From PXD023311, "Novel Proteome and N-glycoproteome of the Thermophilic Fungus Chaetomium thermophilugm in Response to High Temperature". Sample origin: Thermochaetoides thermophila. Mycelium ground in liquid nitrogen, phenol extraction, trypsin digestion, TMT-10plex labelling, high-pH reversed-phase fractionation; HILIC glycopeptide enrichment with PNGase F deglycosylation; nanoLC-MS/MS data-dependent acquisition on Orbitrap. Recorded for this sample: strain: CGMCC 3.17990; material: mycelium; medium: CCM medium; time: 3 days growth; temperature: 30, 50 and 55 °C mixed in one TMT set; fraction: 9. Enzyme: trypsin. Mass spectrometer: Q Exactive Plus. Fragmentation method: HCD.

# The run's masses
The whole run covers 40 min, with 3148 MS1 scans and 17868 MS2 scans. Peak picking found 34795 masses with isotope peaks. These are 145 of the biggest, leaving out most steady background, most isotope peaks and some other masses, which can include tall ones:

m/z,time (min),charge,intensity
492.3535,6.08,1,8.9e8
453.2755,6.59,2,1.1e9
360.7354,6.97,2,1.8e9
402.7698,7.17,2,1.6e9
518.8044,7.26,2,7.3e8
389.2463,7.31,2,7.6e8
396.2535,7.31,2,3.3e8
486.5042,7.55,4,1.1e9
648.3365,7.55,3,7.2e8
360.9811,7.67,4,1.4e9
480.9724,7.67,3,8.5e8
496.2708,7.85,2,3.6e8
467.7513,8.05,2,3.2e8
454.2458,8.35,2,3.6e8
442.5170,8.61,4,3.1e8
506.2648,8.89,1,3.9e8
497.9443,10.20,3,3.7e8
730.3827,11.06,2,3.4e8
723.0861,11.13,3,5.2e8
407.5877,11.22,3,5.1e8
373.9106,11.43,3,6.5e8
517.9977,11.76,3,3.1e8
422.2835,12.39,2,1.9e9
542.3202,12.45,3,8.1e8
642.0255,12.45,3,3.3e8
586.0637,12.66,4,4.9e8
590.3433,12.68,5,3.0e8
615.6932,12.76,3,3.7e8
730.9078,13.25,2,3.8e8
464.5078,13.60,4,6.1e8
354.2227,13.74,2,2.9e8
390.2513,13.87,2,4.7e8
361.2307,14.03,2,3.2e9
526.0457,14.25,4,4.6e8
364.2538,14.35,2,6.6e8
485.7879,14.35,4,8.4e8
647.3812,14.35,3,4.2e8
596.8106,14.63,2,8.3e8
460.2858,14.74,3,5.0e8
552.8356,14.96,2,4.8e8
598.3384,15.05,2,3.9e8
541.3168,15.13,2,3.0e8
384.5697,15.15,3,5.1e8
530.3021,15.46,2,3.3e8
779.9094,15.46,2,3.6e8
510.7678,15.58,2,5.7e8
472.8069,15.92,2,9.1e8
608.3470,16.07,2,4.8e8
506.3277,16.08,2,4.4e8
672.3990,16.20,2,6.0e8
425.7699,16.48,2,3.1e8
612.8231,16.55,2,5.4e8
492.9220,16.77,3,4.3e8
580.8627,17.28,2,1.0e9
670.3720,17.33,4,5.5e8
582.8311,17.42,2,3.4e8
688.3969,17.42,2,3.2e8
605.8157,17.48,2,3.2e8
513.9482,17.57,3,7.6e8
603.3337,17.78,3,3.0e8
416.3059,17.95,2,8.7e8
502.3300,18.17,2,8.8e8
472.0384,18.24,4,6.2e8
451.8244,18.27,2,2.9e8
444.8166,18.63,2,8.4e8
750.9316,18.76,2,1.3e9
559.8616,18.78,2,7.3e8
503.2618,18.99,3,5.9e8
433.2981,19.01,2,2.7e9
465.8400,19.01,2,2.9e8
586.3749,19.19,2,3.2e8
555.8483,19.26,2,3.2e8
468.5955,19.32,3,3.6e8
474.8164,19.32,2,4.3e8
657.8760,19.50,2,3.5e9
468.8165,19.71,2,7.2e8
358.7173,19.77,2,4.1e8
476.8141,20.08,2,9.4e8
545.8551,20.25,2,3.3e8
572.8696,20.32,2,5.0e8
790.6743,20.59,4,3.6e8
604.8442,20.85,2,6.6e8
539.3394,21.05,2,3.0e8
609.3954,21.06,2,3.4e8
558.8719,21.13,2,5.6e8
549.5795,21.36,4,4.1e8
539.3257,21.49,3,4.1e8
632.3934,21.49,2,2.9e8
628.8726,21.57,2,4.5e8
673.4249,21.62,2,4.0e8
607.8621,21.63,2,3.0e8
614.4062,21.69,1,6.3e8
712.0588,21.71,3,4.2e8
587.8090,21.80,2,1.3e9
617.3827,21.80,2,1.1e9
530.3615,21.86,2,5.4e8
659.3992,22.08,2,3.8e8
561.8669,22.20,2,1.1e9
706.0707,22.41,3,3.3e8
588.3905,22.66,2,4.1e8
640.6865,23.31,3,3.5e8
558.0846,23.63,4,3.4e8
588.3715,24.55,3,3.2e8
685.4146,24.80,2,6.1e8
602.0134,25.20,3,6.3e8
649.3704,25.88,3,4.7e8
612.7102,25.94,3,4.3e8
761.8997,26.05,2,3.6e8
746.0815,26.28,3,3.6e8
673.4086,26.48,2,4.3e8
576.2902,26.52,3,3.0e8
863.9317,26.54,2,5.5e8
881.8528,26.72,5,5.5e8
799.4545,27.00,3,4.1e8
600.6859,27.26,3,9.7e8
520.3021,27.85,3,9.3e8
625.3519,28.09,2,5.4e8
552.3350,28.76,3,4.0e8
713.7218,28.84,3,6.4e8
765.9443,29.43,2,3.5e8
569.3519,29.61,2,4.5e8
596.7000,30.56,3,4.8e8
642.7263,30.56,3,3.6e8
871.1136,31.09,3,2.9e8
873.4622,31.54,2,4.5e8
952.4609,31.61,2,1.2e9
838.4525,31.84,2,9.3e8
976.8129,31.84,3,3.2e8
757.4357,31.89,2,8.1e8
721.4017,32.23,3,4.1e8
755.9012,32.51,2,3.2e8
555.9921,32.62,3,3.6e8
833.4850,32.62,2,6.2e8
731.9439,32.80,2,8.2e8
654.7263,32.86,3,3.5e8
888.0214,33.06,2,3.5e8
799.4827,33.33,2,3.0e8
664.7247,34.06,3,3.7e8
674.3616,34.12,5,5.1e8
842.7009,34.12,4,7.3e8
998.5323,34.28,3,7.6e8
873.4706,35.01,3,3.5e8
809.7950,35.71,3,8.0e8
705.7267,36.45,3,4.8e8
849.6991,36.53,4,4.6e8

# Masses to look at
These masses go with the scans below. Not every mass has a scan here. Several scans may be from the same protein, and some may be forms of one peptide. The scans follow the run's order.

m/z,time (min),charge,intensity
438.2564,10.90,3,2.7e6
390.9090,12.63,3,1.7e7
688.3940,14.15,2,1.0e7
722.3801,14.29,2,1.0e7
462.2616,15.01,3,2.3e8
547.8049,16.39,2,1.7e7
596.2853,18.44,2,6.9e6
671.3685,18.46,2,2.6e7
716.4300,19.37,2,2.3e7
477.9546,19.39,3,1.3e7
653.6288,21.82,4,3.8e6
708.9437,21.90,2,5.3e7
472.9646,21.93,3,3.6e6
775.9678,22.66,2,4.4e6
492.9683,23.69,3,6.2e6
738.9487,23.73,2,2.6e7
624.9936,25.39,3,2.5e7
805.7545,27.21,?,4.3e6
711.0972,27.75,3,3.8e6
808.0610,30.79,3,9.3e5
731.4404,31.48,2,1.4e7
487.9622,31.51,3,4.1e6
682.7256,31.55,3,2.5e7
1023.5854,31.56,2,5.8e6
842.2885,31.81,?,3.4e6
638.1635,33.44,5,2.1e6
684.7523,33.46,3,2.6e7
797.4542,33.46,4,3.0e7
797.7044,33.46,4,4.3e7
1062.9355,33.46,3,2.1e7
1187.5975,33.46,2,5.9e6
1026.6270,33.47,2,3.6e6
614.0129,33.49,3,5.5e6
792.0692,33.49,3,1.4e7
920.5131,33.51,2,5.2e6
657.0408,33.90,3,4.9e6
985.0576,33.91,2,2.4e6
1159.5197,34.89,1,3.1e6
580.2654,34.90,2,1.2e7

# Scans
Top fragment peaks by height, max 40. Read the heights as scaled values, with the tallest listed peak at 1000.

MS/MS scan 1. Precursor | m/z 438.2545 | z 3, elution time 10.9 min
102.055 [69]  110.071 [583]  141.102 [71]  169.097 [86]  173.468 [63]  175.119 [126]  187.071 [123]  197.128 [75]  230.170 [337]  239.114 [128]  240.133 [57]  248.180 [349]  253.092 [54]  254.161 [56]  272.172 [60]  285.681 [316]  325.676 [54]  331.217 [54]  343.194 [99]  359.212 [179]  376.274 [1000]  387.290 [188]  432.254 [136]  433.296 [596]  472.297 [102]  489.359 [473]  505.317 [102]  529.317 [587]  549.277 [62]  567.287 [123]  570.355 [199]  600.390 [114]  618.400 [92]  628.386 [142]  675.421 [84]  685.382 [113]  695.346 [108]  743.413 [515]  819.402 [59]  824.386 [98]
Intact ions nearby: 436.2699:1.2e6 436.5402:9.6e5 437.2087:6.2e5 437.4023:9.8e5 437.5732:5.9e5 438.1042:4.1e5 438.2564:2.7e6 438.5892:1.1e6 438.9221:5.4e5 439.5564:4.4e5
Interpretation: THTGLGAGEIK(tmt) (fairly high)
Assigned peaks: 102.055: Imm-E, 110.071: Imm-H, 187.071: internal GE, 230.170: tag ion, 239.114: b2, 376.274: y1, 489.359: y2, 549.277: b6-H2O, 567.287: b6, 600.390: y3-H2O, 618.400: y3, 675.421: y4, 695.346: b8, 824.386: b9

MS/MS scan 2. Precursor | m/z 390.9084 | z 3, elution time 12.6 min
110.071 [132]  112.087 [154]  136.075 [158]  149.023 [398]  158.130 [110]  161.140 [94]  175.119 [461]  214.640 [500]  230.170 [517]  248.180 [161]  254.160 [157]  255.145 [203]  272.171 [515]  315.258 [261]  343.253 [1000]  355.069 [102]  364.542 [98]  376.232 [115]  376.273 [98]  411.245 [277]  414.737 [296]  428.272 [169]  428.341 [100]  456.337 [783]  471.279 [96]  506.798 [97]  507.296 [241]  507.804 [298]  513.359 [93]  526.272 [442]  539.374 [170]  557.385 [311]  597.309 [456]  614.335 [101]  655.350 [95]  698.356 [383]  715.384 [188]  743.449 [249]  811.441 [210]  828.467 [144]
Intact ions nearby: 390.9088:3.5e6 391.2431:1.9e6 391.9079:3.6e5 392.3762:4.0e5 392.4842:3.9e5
Interpretation: (tmt)-LLTADRPR (high)
Assigned peaks: 112.087: Imm-R-NH3, 175.119: y1, 214.640: y3 2+, 230.170: tag ion, 254.160: y2-H2O, 255.145: y2-NH3, 272.171: y2, 315.258: a1, 343.253: b1, 411.245: y3-NH3, 414.737: y7 2+, 428.272: y3, 428.341: a2, 456.337: b2, 526.272: y4-NH3, 539.374: b3-H2O, 557.385: b3, 597.309: y5-NH3, 614.335: y5, 698.356: y6-NH3, 715.384: y6, 743.449: b5, 811.441: y7-NH3, 828.467: y7

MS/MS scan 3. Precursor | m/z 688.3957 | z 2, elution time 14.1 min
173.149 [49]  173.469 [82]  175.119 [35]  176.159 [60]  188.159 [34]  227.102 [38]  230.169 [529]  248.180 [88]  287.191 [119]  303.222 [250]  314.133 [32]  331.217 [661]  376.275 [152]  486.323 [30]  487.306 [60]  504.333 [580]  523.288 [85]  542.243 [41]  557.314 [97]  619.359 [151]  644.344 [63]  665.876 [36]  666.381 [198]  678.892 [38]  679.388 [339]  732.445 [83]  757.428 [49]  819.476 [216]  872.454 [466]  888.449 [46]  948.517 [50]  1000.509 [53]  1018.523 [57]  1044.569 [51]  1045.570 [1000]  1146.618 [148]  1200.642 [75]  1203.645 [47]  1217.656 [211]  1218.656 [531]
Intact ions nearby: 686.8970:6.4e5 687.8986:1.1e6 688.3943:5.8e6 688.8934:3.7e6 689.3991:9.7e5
Interpretation: (tmt)-TPESLDQK(tmt) (high)
Assigned peaks: 227.102: internal PE, 230.169: tag ion, 303.222: a1, 314.133: internal PES, 331.217: b1, 376.275: y1, 486.323: y2-H2O, 487.306: y2-NH3, 504.333: y2, 523.288: y7 2+, 542.243: internal PESLD, 557.314: b3, 619.359: y3, 644.344: b4, 679.388: p-H2O 2+, 732.445: y4, 757.428: b5, 819.476: y5, 872.454: b6, 948.517: y6, 1000.509: b7, 1045.570: y7

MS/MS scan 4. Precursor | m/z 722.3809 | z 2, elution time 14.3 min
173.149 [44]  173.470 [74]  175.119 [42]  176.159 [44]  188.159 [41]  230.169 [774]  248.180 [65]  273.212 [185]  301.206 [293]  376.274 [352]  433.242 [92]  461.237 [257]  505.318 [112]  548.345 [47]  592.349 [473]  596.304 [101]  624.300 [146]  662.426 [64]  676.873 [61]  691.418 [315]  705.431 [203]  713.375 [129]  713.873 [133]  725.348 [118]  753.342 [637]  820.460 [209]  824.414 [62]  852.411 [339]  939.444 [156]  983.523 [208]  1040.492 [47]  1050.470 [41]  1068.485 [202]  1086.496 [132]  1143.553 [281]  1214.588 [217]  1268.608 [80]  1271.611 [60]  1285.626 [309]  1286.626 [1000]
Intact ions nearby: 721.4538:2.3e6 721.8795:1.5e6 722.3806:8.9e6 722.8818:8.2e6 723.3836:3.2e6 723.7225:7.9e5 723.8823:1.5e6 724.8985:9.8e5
Interpretation: (tmt)-AC(cam)YEVSEK(tmt) (high)
Assigned peaks: 230.169: tag ion, 273.212: a1, 301.206: b1, 376.274: y1, 433.242: a2, 461.237: b2, 505.318: y2, 592.349: y3, 596.304: a3, 624.300: b3, 691.418: y4, 713.375: p-H2O 2+, 713.873: p-NH3 2+, 725.348: a4, 753.342: b4, 820.460: y5, 824.414: a5, 852.411: b5, 939.444: b6, 983.523: y6, 1040.492: a7, 1050.470: b7-H2O, 1068.485: b7, 1143.553: y7

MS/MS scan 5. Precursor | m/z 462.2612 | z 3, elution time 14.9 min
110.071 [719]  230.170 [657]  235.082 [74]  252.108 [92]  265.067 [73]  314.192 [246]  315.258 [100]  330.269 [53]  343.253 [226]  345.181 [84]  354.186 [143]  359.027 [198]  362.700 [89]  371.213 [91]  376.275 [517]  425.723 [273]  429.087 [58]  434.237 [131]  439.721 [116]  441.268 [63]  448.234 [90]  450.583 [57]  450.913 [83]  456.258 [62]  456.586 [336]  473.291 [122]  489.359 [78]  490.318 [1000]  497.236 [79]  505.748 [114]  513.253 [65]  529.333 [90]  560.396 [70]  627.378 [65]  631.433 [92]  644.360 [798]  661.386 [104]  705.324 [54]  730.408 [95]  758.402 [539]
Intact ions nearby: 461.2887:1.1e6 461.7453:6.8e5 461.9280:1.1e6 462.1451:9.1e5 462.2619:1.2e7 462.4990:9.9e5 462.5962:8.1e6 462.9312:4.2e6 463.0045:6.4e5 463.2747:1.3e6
Interpretation: (tmt)-IWDNHNK(tmt) (high)
Assigned peaks: 110.071: Imm-H, 230.170: tag ion, 252.108: internal NH, 314.192: y3 2+, 315.258: a1, 343.253: b1, 362.700: y4-NH3 2+, 371.213: y4 2+, 376.275: y1, 439.721: b5-NH3 2+, 448.234: b5 2+, 456.258: p-H2O 3+, 456.586: p-NH3 3+, 473.291: y2-NH3, 490.318: y2, 513.253: y6-NH3 2+, 529.333: b2, 627.378: y3, 644.360: b3, 730.408: a4, 758.402: b4

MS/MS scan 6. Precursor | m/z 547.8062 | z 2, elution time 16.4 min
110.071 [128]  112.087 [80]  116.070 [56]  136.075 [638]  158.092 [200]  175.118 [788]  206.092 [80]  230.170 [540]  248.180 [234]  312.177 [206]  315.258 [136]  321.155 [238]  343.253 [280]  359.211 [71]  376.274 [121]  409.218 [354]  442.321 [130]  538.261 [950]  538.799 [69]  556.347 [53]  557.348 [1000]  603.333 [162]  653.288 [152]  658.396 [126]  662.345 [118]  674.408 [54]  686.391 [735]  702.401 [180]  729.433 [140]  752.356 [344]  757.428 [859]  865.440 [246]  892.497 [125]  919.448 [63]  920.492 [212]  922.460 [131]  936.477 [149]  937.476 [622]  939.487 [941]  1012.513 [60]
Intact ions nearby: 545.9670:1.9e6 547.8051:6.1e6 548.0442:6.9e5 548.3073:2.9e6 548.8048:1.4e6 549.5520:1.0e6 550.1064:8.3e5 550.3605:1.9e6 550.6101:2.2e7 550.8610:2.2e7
Interpretation: (tmt)-LVDEAYR (high)
Assigned peaks: 112.087: Imm-R-NH3, 136.075: Imm-Y, 158.092: y1-NH3, 175.118: y1, 230.170: tag ion, 315.258: a1, 321.155: y2-NH3, 343.253: b1, 409.218: y3, 442.321: b2, 538.261: y4, 538.799: p-H2O 2+, 557.348: b3, 653.288: y5, 658.396: a4, 686.391: b4, 729.433: a5, 752.356: y6, 757.428: b5, 892.497: a6, 920.492: b6

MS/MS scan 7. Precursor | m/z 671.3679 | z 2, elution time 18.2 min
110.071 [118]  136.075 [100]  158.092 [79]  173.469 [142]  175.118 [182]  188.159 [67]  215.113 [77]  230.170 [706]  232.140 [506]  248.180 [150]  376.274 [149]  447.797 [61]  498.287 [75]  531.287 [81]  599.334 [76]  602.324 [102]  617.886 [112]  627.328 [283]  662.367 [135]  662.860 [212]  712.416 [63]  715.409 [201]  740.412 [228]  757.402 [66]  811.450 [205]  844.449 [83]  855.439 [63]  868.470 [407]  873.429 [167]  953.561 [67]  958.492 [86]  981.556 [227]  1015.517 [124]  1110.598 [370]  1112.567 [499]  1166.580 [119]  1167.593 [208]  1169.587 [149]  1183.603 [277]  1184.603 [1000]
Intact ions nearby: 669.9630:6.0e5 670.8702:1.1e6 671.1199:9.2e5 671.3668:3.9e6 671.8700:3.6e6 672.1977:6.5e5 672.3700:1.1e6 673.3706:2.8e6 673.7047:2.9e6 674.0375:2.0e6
Interpretation: (tmt)-PGNEIAGLEGR (high)
Assigned peaks: 158.092: y1-NH3, 175.118: y1, 215.113: y2-NH3, 230.170: tag ion, 232.140: y2, 498.287: b3, 531.287: y5, 599.334: a4, 602.324: y6, 627.328: b4, 662.367: p-H2O 2+, 662.860: p-NH3 2+, 712.416: a5, 715.409: y7, 740.412: b5, 811.450: b6, 844.449: y8, 868.470: b7, 953.561: a8, 958.492: y9, 981.556: b8, 1015.517: y10, 1110.598: b9

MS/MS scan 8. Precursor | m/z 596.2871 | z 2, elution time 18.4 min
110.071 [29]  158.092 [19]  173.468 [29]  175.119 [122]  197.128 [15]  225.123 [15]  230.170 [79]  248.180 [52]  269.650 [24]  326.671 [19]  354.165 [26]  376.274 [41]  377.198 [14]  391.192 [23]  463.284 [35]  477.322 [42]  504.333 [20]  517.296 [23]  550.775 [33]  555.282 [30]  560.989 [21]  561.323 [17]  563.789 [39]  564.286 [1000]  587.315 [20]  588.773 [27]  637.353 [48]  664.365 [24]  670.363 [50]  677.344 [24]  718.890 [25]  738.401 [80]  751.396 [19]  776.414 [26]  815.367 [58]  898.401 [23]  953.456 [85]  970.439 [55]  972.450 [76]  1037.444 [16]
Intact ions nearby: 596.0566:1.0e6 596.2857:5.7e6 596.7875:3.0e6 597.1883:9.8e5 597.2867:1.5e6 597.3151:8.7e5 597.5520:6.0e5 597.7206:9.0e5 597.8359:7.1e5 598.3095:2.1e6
Interpretation: (tmt)-M(ox)GFFSSDR (fairly high)
Assigned peaks: 158.092: y1-NH3, 175.119: y1, 230.170: tag ion, 517.296: b3-CH4SO, 564.286: p-CH4SO 2+, 664.365: b4-CH4SO, 751.396: b5-CH4SO, 815.367: y7, 953.456: b7-CH4SO

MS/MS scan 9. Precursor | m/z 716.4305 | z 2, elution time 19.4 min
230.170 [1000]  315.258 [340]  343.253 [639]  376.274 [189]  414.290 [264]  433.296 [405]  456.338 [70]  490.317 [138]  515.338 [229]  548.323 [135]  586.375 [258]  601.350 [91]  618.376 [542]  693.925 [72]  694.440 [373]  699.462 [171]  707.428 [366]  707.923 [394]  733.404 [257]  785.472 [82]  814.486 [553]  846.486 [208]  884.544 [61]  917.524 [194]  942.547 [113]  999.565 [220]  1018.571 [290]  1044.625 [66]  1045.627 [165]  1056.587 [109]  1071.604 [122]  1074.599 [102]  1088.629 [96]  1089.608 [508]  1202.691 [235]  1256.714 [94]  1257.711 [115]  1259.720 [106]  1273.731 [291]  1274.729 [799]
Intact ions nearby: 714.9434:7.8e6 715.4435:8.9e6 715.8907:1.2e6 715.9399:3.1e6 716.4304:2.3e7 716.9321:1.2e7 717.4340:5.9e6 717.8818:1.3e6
Interpretation: (tmt)-LATALDQNK(tmt) (high)
Assigned peaks: 230.170: tag ion, 315.258: a1, 343.253: b1, 376.274: y1, 414.290: b2, 490.317: y2, 515.338: b3, 586.375: b4, 601.350: y3-NH3, 618.376: y3, 699.462: b5, 707.428: p-H2O 2+, 707.923: p-NH3 2+, 733.404: y4, 814.486: b6, 846.486: y5, 917.524: y6, 942.547: b7, 1018.571: y7, 1056.587: b8, 1071.604: y8-H2O, 1089.608: y8
Likely also present: (tmt)-LLNTNVDGK(tmt) (2+), giving 433.296: y2, 456.338: b2, 548.323: y3, 785.472: b5, 884.544: b6, 999.565: b7

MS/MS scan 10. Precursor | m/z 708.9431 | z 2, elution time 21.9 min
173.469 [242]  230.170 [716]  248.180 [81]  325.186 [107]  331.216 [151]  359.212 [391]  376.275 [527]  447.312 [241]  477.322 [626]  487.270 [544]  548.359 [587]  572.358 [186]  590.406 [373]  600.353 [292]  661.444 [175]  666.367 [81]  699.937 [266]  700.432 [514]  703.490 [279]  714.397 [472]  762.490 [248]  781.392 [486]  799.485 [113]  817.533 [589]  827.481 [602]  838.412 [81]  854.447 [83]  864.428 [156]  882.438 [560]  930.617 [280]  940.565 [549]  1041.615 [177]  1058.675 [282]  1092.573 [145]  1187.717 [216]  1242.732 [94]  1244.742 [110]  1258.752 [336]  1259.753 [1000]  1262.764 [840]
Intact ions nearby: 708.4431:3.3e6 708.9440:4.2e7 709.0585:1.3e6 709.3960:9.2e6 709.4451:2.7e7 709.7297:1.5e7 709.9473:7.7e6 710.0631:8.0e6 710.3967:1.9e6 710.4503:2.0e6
Interpretation: (tmt)-EQINLITK(tmt) (high)
Assigned peaks: 230.170: tag ion, 331.216: a1, 359.212: b1, 376.275: y1, 477.322: y2, 487.270: b2, 572.358: a3, 590.406: y3, 600.353: b3, 699.937: p-H2O 2+, 700.432: p-NH3 2+, 703.490: y4, 714.397: b4, 799.485: a5, 817.533: y5, 827.481: b5, 930.617: y6, 940.565: b6, 1041.615: b7, 1058.675: y7

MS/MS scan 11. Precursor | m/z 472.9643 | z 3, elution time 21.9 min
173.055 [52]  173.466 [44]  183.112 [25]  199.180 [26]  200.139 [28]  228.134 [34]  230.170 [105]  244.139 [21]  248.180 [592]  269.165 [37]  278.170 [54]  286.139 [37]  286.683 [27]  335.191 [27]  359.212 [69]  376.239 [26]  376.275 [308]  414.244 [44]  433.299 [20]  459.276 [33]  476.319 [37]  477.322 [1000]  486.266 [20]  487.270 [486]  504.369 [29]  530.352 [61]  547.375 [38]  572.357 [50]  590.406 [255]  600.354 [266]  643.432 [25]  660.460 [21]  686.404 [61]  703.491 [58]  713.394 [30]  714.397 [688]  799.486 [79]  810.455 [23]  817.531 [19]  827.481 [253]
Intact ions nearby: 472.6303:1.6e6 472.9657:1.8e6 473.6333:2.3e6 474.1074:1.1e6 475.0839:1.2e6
The same neutral mass as scan 10, in a different charge state and at about the same time. Recurring here: that scan's b3, b4, b5, y1, y2, y3, y4 and y5.
Interpretation: (tmt)-EQINLITK(tmt) (high)
Assigned peaks: 200.139: internal IN-CO, 228.134: internal IN, 230.170: tag ion, 359.212: b1, 376.275: y1, 459.276: a2, 477.322: y2, 487.270: b2, 572.357: a3, 590.406: y3, 600.354: b3, 686.404: a4, 703.491: y4, 714.397: b4, 799.486: a5, 810.455: b5-NH3, 817.531: y5, 827.481: b5

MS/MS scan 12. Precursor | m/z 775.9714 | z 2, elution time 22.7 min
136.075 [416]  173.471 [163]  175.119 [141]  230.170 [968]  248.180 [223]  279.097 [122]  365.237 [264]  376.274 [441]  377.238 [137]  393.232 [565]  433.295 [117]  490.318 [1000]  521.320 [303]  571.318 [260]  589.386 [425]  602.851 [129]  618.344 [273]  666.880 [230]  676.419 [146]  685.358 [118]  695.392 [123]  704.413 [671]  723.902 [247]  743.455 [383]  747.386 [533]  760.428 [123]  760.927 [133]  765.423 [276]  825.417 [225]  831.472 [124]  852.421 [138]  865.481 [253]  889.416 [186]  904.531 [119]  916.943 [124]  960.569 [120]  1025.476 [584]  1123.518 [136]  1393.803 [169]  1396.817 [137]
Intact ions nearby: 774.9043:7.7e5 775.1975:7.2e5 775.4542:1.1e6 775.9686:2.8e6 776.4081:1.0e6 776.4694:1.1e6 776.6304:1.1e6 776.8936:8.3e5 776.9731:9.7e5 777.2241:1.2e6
Interpretation: (tmt)-FLTGQVTAAGK(tmt) (fairly high)
Assigned peaks: 230.170: tag ion, 376.274: y1, 377.238: b1, 433.295: y2, 490.318: b2, 676.419: y5, 960.569: y8

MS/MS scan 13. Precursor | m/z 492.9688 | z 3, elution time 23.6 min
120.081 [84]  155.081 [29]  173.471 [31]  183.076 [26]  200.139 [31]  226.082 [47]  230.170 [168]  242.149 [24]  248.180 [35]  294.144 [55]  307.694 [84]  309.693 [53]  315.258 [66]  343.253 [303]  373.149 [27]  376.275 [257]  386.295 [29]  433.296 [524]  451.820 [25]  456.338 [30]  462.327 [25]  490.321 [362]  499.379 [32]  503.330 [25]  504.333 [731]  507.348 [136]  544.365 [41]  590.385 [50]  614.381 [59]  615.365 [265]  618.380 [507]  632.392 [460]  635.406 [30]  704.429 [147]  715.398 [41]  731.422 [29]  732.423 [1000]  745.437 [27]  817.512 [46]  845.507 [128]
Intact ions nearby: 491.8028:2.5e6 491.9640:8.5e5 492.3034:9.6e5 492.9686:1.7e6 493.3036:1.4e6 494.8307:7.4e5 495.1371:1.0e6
Interpretation: (tmt)-IFQNIQAGK(tmt) (high)
Assigned peaks: 120.081: Imm-F, 230.170: tag ion, 242.149: internal IQ, 315.258: a1, 343.253: b1, 376.275: y1, 433.296: y2, 462.327: a2, 490.321: b2, 504.333: y3, 590.385: a3, 614.381: y4-H2O, 615.365: y4-NH3, 618.380: b3, 632.392: y4, 704.429: a4, 715.398: b4-NH3, 732.423: b4, 817.512: a5, 845.507: b5

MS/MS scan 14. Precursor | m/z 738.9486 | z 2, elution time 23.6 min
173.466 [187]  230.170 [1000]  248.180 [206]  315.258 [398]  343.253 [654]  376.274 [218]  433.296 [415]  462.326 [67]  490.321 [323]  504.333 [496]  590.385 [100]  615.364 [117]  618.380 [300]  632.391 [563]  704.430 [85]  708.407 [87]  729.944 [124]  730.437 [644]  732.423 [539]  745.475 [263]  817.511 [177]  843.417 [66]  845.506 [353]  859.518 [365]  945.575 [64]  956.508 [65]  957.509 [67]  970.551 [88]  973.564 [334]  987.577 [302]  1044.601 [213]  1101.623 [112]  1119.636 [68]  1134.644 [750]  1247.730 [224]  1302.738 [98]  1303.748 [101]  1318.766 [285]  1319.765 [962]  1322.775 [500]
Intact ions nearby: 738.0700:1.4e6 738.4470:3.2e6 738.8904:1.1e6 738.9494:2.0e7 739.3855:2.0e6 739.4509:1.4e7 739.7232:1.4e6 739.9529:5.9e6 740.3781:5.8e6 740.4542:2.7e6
Same neutral mass as scan 13, in a different charge state and at about the same time. Shared peaks include that scan's b2, b3, b4, b5, y1, y2, y3 and y4.
Interpretation: (tmt)-IFQNIQAGK(tmt) (high)
Assigned peaks: 230.170: tag ion, 315.258: a1, 343.253: b1, 376.274: y1, 433.296: y2, 462.326: a2, 490.321: b2, 504.333: y3, 590.385: a3, 615.364: y4-NH3, 618.380: b3, 632.391: y4, 704.430: a4, 729.944: p-H2O 2+, 730.437: p-NH3 2+, 732.423: b4, 745.475: y5, 817.511: a5, 845.506: b5, 859.518: y6, 945.575: a6, 970.551: y7-NH3, 973.564: b6, 987.577: y7, 1044.601: b7, 1101.623: b8, 1134.644: y8

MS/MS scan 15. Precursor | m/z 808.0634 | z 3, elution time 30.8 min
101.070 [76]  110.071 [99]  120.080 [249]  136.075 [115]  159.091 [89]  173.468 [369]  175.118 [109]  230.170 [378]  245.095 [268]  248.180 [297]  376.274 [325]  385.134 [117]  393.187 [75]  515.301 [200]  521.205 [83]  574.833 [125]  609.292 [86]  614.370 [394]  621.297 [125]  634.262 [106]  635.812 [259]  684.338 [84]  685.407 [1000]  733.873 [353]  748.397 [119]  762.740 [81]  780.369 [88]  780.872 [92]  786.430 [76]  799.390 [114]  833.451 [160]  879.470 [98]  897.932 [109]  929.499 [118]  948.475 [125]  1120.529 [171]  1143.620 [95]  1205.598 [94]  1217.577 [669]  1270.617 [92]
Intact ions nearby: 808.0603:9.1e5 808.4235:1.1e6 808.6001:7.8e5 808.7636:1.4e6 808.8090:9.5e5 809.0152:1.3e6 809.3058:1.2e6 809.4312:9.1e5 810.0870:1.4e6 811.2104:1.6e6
Interpretation: (tmt)-GVEVAPM(ox)FEPGDDVIVEW(diox)R (fairly high)
Assigned peaks: 120.080: Imm-F, 159.091: Imm-W, 175.118: y1, 230.170: tag ion, 245.095: internal PM(ox), 385.134: internal PGDD, 393.187: y2, 515.301: b3, 521.205: internal PM(ox)FE, 609.292: y10 2+, 614.370: b4, 621.297: y4, 685.407: b5, 833.451: y6, 929.499: b7, 948.475: y7, 1120.529: y9, 1205.598: b9, 1217.577: y10

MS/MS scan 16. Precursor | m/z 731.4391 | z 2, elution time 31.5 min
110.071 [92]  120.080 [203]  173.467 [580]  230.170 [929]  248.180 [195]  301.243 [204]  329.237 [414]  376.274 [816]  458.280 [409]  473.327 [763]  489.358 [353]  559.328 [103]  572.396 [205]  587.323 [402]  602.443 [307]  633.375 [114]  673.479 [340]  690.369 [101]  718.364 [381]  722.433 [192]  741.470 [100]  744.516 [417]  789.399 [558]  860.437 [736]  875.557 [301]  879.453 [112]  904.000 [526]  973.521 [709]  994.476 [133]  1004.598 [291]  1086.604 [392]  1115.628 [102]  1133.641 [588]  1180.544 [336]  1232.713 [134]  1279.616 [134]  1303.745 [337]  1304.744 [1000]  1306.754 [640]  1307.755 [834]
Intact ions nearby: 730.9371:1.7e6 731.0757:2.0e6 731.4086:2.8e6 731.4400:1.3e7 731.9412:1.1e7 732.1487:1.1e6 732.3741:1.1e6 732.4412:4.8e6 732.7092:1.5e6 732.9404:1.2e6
Interpretation: (tmt)-VEEMAALLK(tmt) (high)
Assigned peaks: 230.170: tag ion, 301.243: a1, 329.237: b1, 376.274: y1, 458.280: b2, 489.358: y2, 559.328: a3, 587.323: b3, 602.443: y3, 673.479: y4, 690.369: a4, 718.364: b4, 722.433: p-H2O 2+, 744.516: y5, 789.399: b5, 860.437: b6, 875.557: y6, 973.521: b7, 1004.598: y7, 1086.604: b8, 1115.628: y8-H2O, 1133.641: y8

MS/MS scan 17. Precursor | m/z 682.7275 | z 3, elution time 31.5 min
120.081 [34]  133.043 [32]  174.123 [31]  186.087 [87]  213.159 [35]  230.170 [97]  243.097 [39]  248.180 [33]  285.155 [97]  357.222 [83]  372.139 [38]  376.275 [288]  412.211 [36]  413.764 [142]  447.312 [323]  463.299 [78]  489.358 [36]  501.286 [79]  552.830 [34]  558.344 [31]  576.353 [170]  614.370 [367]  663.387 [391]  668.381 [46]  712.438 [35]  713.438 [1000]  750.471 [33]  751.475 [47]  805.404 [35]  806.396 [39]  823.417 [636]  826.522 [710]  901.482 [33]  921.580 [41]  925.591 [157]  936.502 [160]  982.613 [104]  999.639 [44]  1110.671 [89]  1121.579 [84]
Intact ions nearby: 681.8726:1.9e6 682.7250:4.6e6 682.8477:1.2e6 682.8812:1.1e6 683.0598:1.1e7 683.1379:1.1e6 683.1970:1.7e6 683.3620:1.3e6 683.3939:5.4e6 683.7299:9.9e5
Interpretation: (tmt)-AEALVIVGQIC(cam)SEAK(tmt) (high)
Assigned peaks: 133.043: Imm-C(cam), 186.087: internal GQ, 213.159: internal LV, 230.170: tag ion, 285.155: internal VGQ, 376.275: y1, 412.211: y5 2+, 447.312: y2, 501.286: b3, 558.344: y3-H2O, 576.353: y3, 614.370: b4, 663.387: y4, 713.438: b5, 805.404: y5-H2O, 806.396: y5-NH3, 823.417: y5, 826.522: b6, 925.591: b7, 936.502: y6, 982.613: b8, 1110.671: b9, 1121.579: y8

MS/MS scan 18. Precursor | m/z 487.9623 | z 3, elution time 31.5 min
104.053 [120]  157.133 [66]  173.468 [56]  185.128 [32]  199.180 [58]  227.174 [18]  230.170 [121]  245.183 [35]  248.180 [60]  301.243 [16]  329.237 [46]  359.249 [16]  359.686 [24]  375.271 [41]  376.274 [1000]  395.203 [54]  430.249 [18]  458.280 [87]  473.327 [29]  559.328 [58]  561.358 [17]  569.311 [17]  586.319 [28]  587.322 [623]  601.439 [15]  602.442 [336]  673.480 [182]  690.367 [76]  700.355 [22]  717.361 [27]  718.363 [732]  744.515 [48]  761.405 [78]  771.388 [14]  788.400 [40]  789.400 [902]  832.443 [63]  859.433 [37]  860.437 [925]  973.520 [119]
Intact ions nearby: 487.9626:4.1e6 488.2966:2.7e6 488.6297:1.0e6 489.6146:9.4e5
Same neutral mass as scan 16, in a different charge state and at about the same time. Shared peaks include scan 16's b4, b5, b6, b7, y1, y3, y4 and y5.
Interpretation: (tmt)-VEEMAALLK(tmt) (high)
Assigned peaks: 104.053: Imm-M, 157.133: internal AL-CO, 185.128: internal AL, 199.180: internal LL-CO, 227.174: internal LL, 230.170: tag ion, 245.183: y2 2+, 301.243: a1, 329.237: b1, 359.249: y1-NH3, 376.274: y1, 458.280: b2, 559.328: a3, 569.311: b3-H2O, 587.322: b3, 602.442: y3, 673.480: y4, 690.367: a4, 700.355: b4-H2O, 718.363: b4, 744.515: y5, 761.405: a5, 771.388: b5-H2O, 789.400: b5, 832.443: a6, 860.437: b6, 973.520: b7

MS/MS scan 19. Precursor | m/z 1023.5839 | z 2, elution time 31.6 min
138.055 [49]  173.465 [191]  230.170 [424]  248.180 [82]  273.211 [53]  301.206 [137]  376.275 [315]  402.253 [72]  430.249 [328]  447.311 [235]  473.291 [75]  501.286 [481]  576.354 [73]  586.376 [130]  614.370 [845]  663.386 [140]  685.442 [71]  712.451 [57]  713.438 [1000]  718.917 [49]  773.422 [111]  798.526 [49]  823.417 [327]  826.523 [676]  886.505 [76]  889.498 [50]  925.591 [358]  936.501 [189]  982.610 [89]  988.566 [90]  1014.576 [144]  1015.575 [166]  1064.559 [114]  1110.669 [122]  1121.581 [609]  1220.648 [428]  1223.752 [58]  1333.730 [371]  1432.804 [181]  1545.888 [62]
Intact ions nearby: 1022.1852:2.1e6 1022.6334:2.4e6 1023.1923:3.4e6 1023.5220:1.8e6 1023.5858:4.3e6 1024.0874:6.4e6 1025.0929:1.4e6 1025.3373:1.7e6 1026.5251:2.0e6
Same neutral mass as scan 17, in a different charge state and at about the same time. Recurring here: scan 17's b9, y1, y2, y3, y4, y5, y6 and y8.
Interpretation: (tmt)-AEALVIVGQIC(cam)SEAK(tmt) (high)
Assigned peaks: 230.170: tag ion, 273.211: a1, 301.206: b1, 376.275: y1, 402.253: a2, 430.249: b2, 447.311: y2, 473.291: a3, 501.286: b3, 576.354: y3, 586.376: a4, 614.370: b4, 663.386: y4, 685.442: a5, 713.438: b5, 798.526: a6, 823.417: y5, 826.523: b6, 925.591: b7, 936.501: y6, 982.610: b8, 1014.576: p-H2O 2+, 1064.559: y7, 1110.669: b9, 1121.581: y8, 1220.648: y9, 1223.752: b10, 1333.730: y10, 1432.804: y11, 1545.888: y12

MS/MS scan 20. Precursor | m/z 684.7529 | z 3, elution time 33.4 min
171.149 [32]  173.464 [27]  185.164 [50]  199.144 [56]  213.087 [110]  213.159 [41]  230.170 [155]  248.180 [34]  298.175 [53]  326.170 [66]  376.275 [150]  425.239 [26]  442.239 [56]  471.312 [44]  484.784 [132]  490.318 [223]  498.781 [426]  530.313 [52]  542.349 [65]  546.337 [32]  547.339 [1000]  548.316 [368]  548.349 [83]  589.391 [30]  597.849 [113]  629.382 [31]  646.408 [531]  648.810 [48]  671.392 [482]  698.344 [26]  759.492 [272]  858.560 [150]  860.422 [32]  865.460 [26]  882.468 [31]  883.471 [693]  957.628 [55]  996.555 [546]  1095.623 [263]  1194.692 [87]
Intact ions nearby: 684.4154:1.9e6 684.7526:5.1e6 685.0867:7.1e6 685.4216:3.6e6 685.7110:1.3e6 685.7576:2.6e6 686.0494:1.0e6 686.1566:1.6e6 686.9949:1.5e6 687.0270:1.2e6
Interpretation: (tmt)-QIAEPDIVVVLVGNK(tmt) (high)
Assigned peaks: 171.149: internal VV-CO, 185.164: internal IV-CO, 199.144: internal VV, 213.087: internal PD, 213.159: internal IV, 230.170: tag ion, 326.170: internal PDI, 376.275: y1, 425.239: internal PDIV, 471.312: b2, 490.318: y2, 530.313: y3-NH3, 542.349: b3, 547.339: y3, 629.382: y4-NH3, 646.408: y4, 671.392: b4, 759.492: y5, 858.560: y6, 865.460: b6-H2O, 883.471: b6, 957.628: y7, 996.555: b7, 1095.623: b8, 1194.692: b9

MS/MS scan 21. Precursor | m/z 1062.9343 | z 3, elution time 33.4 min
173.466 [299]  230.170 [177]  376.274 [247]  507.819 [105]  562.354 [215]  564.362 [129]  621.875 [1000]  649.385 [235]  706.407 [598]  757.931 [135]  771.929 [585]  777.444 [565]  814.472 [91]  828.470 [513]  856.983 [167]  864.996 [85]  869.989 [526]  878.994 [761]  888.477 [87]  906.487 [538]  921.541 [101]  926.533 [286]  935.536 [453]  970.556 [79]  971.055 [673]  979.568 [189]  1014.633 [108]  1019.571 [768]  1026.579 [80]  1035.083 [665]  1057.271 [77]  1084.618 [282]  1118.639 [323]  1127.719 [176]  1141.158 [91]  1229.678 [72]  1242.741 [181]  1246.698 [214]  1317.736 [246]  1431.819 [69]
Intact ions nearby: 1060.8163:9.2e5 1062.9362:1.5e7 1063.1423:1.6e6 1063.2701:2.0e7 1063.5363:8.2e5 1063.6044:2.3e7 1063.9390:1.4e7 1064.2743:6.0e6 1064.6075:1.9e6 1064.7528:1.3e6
Interpretation: (tmt)-ALK(tmt)NELN(deam)GNELTLAQVLEAGSWK(tmt) (high)
Assigned peaks: 230.170: tag ion, 376.274: y1, 507.819: b5 2+, 562.354: y2, 564.362: b6 2+, 621.875: b7 2+, 649.385: y3, 706.407: y4, 771.929: b10 2+, 777.444: y5, 814.472: y13-NH3 2+, 828.470: b11 2+, 869.989: b12-H2O 2+, 878.994: b12 2+, 888.477: y6-H2O, 906.487: y6, 926.533: b13-H2O 2+, 935.536: b13 2+, 971.055: b14 2+, 1014.633: b5, 1019.571: y7, 1026.579: b15-NH3 2+, 1035.083: b15 2+, 1084.618: b16 2+, 1118.639: y8, 1127.719: b6, 1141.158: b17 2+, 1229.678: y9-NH3, 1242.741: b7, 1246.698: y9, 1317.736: y10

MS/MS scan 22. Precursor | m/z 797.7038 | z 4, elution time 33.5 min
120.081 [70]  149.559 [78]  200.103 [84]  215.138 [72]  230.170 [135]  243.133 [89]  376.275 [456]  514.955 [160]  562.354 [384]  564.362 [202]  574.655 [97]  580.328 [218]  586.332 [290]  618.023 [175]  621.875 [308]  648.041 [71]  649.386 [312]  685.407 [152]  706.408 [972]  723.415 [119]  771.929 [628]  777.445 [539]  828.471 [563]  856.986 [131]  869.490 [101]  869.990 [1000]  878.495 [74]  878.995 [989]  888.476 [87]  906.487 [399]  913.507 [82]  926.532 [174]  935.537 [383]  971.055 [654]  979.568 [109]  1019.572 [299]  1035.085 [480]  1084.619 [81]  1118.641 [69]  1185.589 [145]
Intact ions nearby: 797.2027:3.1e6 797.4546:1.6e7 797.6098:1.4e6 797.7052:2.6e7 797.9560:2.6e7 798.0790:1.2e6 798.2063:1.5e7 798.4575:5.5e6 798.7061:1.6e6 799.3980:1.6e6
Interpretation: (tmt)-ALK(tmt)NELN(deam)GNELTLAQVLEAGSWK(tmt) isolated at M+1 (fairly high)
Assigned peaks: 200.103: internal AQ, 215.138: internal LT, 230.170: tag ion, 243.133: internal EL, 376.275: y1, 562.354: y2, 564.362: b6 2+, 621.875: b7 2+, 649.386: y3, 706.408: y4, 771.929: b10 2+, 777.445: y5, 828.471: b11 2+, 869.990: b12-H2O 2+, 878.495: y14-H2O 2+, 878.995: b12 2+, 888.476: y6-H2O, 906.487: y6, 926.532: b13-H2O 2+, 935.537: b13 2+, 971.055: b14 2+, 1019.572: y7, 1035.085: b15 2+, 1084.619: b16 2+, 1118.641: y8

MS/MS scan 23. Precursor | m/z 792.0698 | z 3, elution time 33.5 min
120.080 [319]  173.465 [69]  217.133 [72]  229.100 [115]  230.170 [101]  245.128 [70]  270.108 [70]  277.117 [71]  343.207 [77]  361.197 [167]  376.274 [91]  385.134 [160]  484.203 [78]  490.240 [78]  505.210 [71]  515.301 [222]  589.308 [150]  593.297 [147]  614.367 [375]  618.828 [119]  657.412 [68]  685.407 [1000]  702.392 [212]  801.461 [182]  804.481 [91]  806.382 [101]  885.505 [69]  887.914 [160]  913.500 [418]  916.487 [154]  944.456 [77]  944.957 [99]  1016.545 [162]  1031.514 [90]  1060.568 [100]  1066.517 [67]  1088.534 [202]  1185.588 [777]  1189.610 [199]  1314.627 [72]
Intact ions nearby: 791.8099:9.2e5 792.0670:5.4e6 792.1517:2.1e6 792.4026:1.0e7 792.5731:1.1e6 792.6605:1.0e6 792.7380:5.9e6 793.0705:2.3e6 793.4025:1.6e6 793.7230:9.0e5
Relative to scan 15, the neutral mass is about 47.98 Da lighter. The peaks in common include that scan's b3, b4 and b5.
Interpretation: (tmt)-GVEVAPMFEPGDDVIVEWR (high)
Assigned peaks: 120.080: Imm-F, 229.100: internal PM, 230.170: tag ion, 270.108: internal PGD, 277.117: internal FE, 361.197: y2, 385.134: internal PGDD, 484.203: internal PGDDV, 490.240: y3, 505.210: internal PMFE, 515.301: b3, 589.308: y4, 593.297: y10 2+, 614.367: b4, 657.412: a5, 685.407: b5, 702.392: y5, 801.461: y6, 885.505: a7, 913.500: b7, 916.487: y7, 1031.514: y8, 1060.568: b8, 1088.534: y9, 1185.588: y10, 1189.610: b9, 1314.627: y11

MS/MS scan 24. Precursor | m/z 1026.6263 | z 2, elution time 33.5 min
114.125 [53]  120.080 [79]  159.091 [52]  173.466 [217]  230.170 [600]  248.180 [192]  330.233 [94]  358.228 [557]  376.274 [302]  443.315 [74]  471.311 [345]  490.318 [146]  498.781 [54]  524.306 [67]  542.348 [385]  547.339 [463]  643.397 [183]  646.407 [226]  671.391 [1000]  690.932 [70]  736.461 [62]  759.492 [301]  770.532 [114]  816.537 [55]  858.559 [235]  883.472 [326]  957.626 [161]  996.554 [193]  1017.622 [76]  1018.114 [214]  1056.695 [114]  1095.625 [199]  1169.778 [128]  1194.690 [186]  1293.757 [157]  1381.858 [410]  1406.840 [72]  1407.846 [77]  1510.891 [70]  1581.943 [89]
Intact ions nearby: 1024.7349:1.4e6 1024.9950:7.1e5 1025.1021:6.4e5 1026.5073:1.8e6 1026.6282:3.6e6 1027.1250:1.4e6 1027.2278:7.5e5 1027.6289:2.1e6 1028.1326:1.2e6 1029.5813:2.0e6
Same neutral mass as scan 20, in a different charge state and at about the same time. Shared peaks include scan 20's b9, y1, y2, y3, y4, y5, y6 and y7.
Interpretation: (tmt)-QIAEPDIVVVLVGNK(tmt) (high)
Assigned peaks: 230.170: tag ion, 330.233: a1, 358.228: b1, 376.274: y1, 443.315: a2, 471.311: b2, 490.318: y2, 524.306: internal PDIVV, 542.348: b3, 547.339: y3, 643.397: a4, 646.407: y4, 671.391: b4, 759.492: y5, 858.559: y6, 883.472: b6, 957.626: y7, 996.554: b7, 1017.622: p-H2O 2+, 1018.114: p-NH3 2+, 1056.695: y8, 1095.625: b8, 1169.778: y9, 1194.690: b9, 1293.757: b10, 1381.858: y11, 1406.840: b11, 1407.846: b11 13C, 1510.891: y12, 1581.943: y13

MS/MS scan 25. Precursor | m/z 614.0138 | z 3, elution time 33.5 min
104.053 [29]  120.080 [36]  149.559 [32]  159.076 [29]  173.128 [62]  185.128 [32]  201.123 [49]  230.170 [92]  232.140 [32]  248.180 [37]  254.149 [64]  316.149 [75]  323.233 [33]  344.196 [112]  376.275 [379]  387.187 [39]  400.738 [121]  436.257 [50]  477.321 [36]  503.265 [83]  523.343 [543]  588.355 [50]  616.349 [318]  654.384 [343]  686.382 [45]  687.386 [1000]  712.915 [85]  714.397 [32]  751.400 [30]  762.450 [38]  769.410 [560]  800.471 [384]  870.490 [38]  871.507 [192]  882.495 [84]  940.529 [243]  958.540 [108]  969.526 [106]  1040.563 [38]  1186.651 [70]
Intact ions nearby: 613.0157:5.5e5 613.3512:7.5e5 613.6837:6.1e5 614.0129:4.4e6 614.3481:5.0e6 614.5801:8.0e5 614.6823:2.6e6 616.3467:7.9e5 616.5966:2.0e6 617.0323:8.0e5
Interpretation: (tmt)-SEGIALASLDMFK(tmt) (high)
Assigned peaks: 104.053: Imm-M, 120.080: Imm-F, 159.076: internal AS, 173.128: internal SL-CO, 185.128: internal IA, 201.123: internal SL, 230.170: tag ion, 316.149: internal SLD, 376.275: y1, 387.187: internal ASLD, 503.265: b3, 523.343: y2, 588.355: a4, 616.349: b4, 654.384: y3, 687.386: b5, 751.400: y4-H2O, 769.410: y4, 800.471: b6, 871.507: b7, 882.495: y5, 940.529: b8-H2O, 958.540: b8, 969.526: y6, 1040.563: y7, 1186.651: b10

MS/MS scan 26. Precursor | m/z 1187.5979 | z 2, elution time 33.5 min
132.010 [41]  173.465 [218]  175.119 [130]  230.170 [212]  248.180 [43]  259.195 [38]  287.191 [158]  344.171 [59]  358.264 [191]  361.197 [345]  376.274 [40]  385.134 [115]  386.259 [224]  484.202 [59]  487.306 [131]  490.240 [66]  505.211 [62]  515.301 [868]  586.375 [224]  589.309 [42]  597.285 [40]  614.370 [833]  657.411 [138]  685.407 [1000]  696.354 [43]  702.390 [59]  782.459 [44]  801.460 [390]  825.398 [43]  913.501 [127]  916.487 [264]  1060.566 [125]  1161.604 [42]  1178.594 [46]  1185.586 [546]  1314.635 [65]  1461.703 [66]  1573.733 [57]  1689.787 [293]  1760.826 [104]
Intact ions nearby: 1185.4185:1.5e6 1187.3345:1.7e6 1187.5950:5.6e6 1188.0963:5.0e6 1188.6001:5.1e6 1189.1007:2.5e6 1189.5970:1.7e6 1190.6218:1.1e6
The same neutral mass as scan 23, at another charge and at about the same time. Shared peaks include scan 23's y2, y3, y4, y5, y6, y7, y10 and y11.
Interpretation: (tmt)-GVEVAPMFEPGDDVIVEWR (high)
Assigned peaks: 175.119: y1, 230.170: tag ion, 259.195: a1, 287.191: b1, 344.171: y2-NH3, 358.264: a2, 361.197: y2, 385.134: internal PGDD, 386.259: b2, 484.202: internal PGDDV, 487.306: a3, 490.240: y3, 505.211: internal PMFE, 515.301: b3, 586.375: a4, 589.309: y4, 597.285: internal PGDDVI, 614.370: b4, 657.411: a5, 685.407: b5, 702.390: y5, 782.459: b6, 801.460: y6, 913.501: b7, 916.487: y7, 1060.566: b8, 1178.594: p-H2O 2+, 1185.586: y10, 1314.635: y11, 1461.703: y12, 1573.733: b13, 1689.787: y14, 1760.826: y15

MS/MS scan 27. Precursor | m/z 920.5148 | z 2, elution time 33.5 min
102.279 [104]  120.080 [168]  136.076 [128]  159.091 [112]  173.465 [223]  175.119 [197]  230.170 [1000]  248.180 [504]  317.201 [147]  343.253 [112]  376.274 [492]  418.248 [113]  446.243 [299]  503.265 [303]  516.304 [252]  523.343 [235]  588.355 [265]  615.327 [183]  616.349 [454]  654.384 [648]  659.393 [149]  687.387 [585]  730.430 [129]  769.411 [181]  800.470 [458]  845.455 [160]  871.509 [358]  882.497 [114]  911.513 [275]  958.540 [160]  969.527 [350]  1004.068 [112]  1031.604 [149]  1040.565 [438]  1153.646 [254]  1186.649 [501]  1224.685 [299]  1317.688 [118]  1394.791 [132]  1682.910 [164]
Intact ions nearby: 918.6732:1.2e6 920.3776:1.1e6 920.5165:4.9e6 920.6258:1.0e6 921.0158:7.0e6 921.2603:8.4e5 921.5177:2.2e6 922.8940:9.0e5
The same neutral mass as scan 25, at another charge and at about the same time. Shared peaks include that scan's b10, y1, y2, y3, y4, y5, y6 and y7.
Interpretation: (tmt)-SEGIALASLDMFK(tmt) (high)
Assigned peaks: 120.080: Imm-F, 230.170: tag ion, 317.201: b1, 376.274: y1, 418.248: a2, 446.243: b2, 503.265: b3, 523.343: y2, 588.355: a4, 616.349: b4, 654.384: y3, 659.393: a5, 687.387: b5, 769.411: y4, 800.470: b6, 871.509: b7, 882.497: y5, 911.513: p-H2O 2+, 958.540: b8, 969.527: y6, 1040.565: y7, 1153.646: y8, 1186.649: b10, 1224.685: y9, 1317.688: b11, 1394.791: y11

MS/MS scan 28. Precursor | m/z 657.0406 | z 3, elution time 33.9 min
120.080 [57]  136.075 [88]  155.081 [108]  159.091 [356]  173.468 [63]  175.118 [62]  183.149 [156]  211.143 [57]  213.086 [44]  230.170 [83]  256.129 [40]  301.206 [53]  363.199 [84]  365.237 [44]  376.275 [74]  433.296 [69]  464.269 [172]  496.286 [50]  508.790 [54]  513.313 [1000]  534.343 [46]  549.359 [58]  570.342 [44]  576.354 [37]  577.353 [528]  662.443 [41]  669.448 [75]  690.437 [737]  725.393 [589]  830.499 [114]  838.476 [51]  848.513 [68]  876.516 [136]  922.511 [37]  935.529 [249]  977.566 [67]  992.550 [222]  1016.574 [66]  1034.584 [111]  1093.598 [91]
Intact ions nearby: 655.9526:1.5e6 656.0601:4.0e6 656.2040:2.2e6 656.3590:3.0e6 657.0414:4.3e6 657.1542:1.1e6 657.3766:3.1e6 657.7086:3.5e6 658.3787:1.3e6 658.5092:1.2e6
Interpretation: (tmt)-AYIIWTGPLPDPLQR (high)
Assigned peaks: 136.075: Imm-Y, 155.081: internal GP, 159.091: Imm-W, 175.118: y1, 183.149: internal PL-CO, 211.143: internal PL, 213.086: internal PD, 230.170: tag ion, 256.129: internal TGP, 301.206: b1, 363.199: y6 2+, 464.269: b2, 496.286: y4-NH3, 513.313: y4, 549.359: a3, 577.353: b3, 662.443: a4, 690.437: b4, 725.393: y6, 838.476: y7, 876.516: b5, 935.529: y8, 977.566: b6, 992.550: y9, 1016.574: b7-H2O, 1034.584: b7, 1093.598: y10

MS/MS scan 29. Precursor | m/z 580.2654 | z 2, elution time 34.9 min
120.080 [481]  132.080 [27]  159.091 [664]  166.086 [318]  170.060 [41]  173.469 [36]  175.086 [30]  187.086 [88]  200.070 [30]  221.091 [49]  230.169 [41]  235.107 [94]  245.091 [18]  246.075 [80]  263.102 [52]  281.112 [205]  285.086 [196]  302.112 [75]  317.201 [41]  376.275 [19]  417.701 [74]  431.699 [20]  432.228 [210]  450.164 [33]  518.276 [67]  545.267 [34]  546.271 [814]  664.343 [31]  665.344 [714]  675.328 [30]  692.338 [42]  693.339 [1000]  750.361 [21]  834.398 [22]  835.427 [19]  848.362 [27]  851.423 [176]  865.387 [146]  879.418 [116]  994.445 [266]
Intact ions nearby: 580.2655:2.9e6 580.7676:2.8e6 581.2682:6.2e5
Interpretation: (tmt)-SDNFWDF (high)
Assigned peaks: 120.080: Imm-F, 159.091: Imm-W, 166.086: y1, 230.169: tag ion, 263.102: y2-H2O, 281.112: y2, 302.112: internal WD, 317.201: b1, 432.228: b2, 518.276: a3, 546.271: b3, 665.344: a4, 675.328: b4-H2O, 693.339: b4, 851.423: a5, 879.418: b5, 994.445: b6

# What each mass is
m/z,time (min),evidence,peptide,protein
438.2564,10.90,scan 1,THTGLGAGEIK(tmt),"Alpha-1,4 glucan phosphorylase (G0S3W5)"
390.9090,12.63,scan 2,(tmt)-LLTADRPR,"2,5-diamino-6-ribosylamino-4(3H)-pyrimidinone 5'-phosphate reductase (G0S5K8)"
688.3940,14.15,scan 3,(tmt)-TPESLDQK(tmt),"2,5-diamino-6-ribosylamino-4(3H)-pyrimidinone 5'-phosphate reductase (G0S5K8)"
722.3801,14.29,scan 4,(tmt)-AC(cam)YEVSEK(tmt),"2,5-diamino-6-ribosylamino-4(3H)-pyrimidinone 5'-phosphate reductase (G0S5K8)"
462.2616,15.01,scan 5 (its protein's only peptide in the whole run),(tmt)-IWDNHNK(tmt),Complex III subunit 9 (G0SC94) (rests on one peptide)
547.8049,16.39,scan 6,(tmt)-LVDEAYR,"Alpha-1,4 glucan phosphorylase (G0S3W5)"
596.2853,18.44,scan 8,(tmt)-M(ox)GFFSSDR,"Alpha-1,4 glucan phosphorylase (G0S3W5)"
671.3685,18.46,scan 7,(tmt)-PGNEIAGLEGR,Uracil catabolism protein (G0S764)
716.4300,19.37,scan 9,(tmt)-LATALDQNK(tmt),Uracil catabolism protein (G0S764)
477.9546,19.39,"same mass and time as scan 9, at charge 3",(tmt)-LATALDQNK(tmt),Uracil catabolism protein (G0S764)
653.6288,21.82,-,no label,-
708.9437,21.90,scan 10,(tmt)-EQINLITK(tmt),Uncharacterized protein (G0SBM1)
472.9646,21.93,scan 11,(tmt)-EQINLITK(tmt),Uncharacterized protein (G0SBM1)
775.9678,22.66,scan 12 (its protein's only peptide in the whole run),(tmt)-FLTGQVTAAGK(tmt),"NAD(P) transhydrogenase, mitochondrial (G0S774) (rests on one peptide)"
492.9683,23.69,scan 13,(tmt)-IFQNIQAGK(tmt),GTP-binding protein (G0S038)
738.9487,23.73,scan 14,(tmt)-IFQNIQAGK(tmt),GTP-binding protein (G0S038)
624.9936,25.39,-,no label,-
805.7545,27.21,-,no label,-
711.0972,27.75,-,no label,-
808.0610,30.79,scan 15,(tmt)-GVEVAPM(ox)FEPGDDVIVEW(diox)R,Uracil catabolism protein (G0S764)
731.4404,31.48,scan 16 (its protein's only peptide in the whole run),(tmt)-VEEMAALLK(tmt),N(6)-L-threonylcarbamoyladenine synthase (G0SGV8) (rests on one peptide)
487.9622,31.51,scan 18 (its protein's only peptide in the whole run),(tmt)-VEEMAALLK(tmt),N(6)-L-threonylcarbamoyladenine synthase (G0SGV8) (rests on one peptide)
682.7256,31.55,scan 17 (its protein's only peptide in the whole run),(tmt)-AEALVIVGQIC(cam)SEAK(tmt),J domain-containing protein (G0SAU4) (rests on one peptide)
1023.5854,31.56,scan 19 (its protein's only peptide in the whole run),(tmt)-AEALVIVGQIC(cam)SEAK(tmt),J domain-containing protein (G0SAU4) (rests on one peptide)
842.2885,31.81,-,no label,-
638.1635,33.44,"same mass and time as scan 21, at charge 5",(tmt)-ALK(tmt)NELN(deam)GNELTLAQVLEAGSWK(tmt),Uracil catabolism protein (G0S764)
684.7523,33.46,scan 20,(tmt)-QIAEPDIVVVLVGNK(tmt),GTP-binding protein (G0S038)
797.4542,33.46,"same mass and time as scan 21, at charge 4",(tmt)-ALK(tmt)NELN(deam)GNELTLAQVLEAGSWK(tmt),Uracil catabolism protein (G0S764)
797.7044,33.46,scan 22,(tmt)-ALK(tmt)NELN(deam)GNELTLAQVLEAGSWK(tmt) isolated at M+1,Uracil catabolism protein (G0S764)
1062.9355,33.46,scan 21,(tmt)-ALK(tmt)NELN(deam)GNELTLAQVLEAGSWK(tmt),Uracil catabolism protein (G0S764)
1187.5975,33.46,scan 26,(tmt)-GVEVAPMFEPGDDVIVEWR,Uracil catabolism protein (G0S764)
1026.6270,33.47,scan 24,(tmt)-QIAEPDIVVVLVGNK(tmt),GTP-binding protein (G0S038)
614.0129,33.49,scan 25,(tmt)-SEGIALASLDMFK(tmt),Uracil catabolism protein (G0S764)
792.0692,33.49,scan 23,(tmt)-GVEVAPMFEPGDDVIVEWR,Uracil catabolism protein (G0S764)
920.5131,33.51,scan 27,(tmt)-SEGIALASLDMFK(tmt),Uracil catabolism protein (G0S764)
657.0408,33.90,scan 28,(tmt)-AYIIWTGPLPDPLQR,"2,5-diamino-6-ribosylamino-4(3H)-pyrimidinone 5'-phosphate reductase (G0S5K8)"
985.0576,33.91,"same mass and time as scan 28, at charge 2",(tmt)-AYIIWTGPLPDPLQR,"2,5-diamino-6-ribosylamino-4(3H)-pyrimidinone 5'-phosphate reductase (G0S5K8)"
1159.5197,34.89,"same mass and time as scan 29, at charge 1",(tmt)-SDNFWDF,Uncharacterized protein (G0SBM1)
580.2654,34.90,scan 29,(tmt)-SDNFWDF,Uncharacterized protein (G0SBM1)

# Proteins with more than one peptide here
- Scans 1, 6 and 8: 3 peptides of Alpha-1,4 glucan phosphorylase (CTHT_0039120, G0S3W5, Chaetomium thermophilum). These scans cover residues 40-50, 837-843 and 859-866 of its 885 residues.
- Scans 2, 3, 4 and 28: 4 peptides of 2,5-diamino-6-ribosylamino-4(3H)-pyrimidinone 5'-phosphate reductase (CTHT_0033310, G0S5K8, Chaetomium thermophilum). These scans cover residues 490-504, 842-849, 972-979 and 1003-1010 of its 1122 residues.
- Scans 7, 9, 15, 21, 22, 23, 25, 26 and 27: 5 peptides of Uracil catabolism protein (CTHT_0027580, G0S764, Chaetomium thermophilum). These scans cover residues 217-229, 264-274, 281-289, 463-481 and 498-520 of its 547 residues.
- Scans 10, 11 and 29: 2 peptides of Uncharacterized protein (CTHT_0054070, G0SBM1, Chaetomium thermophilum). These scans cover residues 148-155 and 576-582 of its 582 residues.
- Scans 13, 14, 20 and 24: 2 peptides of GTP-binding protein (CTHT_0008620, G0S038, Chaetomium thermophilum). These scans cover residues 160-174 and 257-265 of its 315 residues.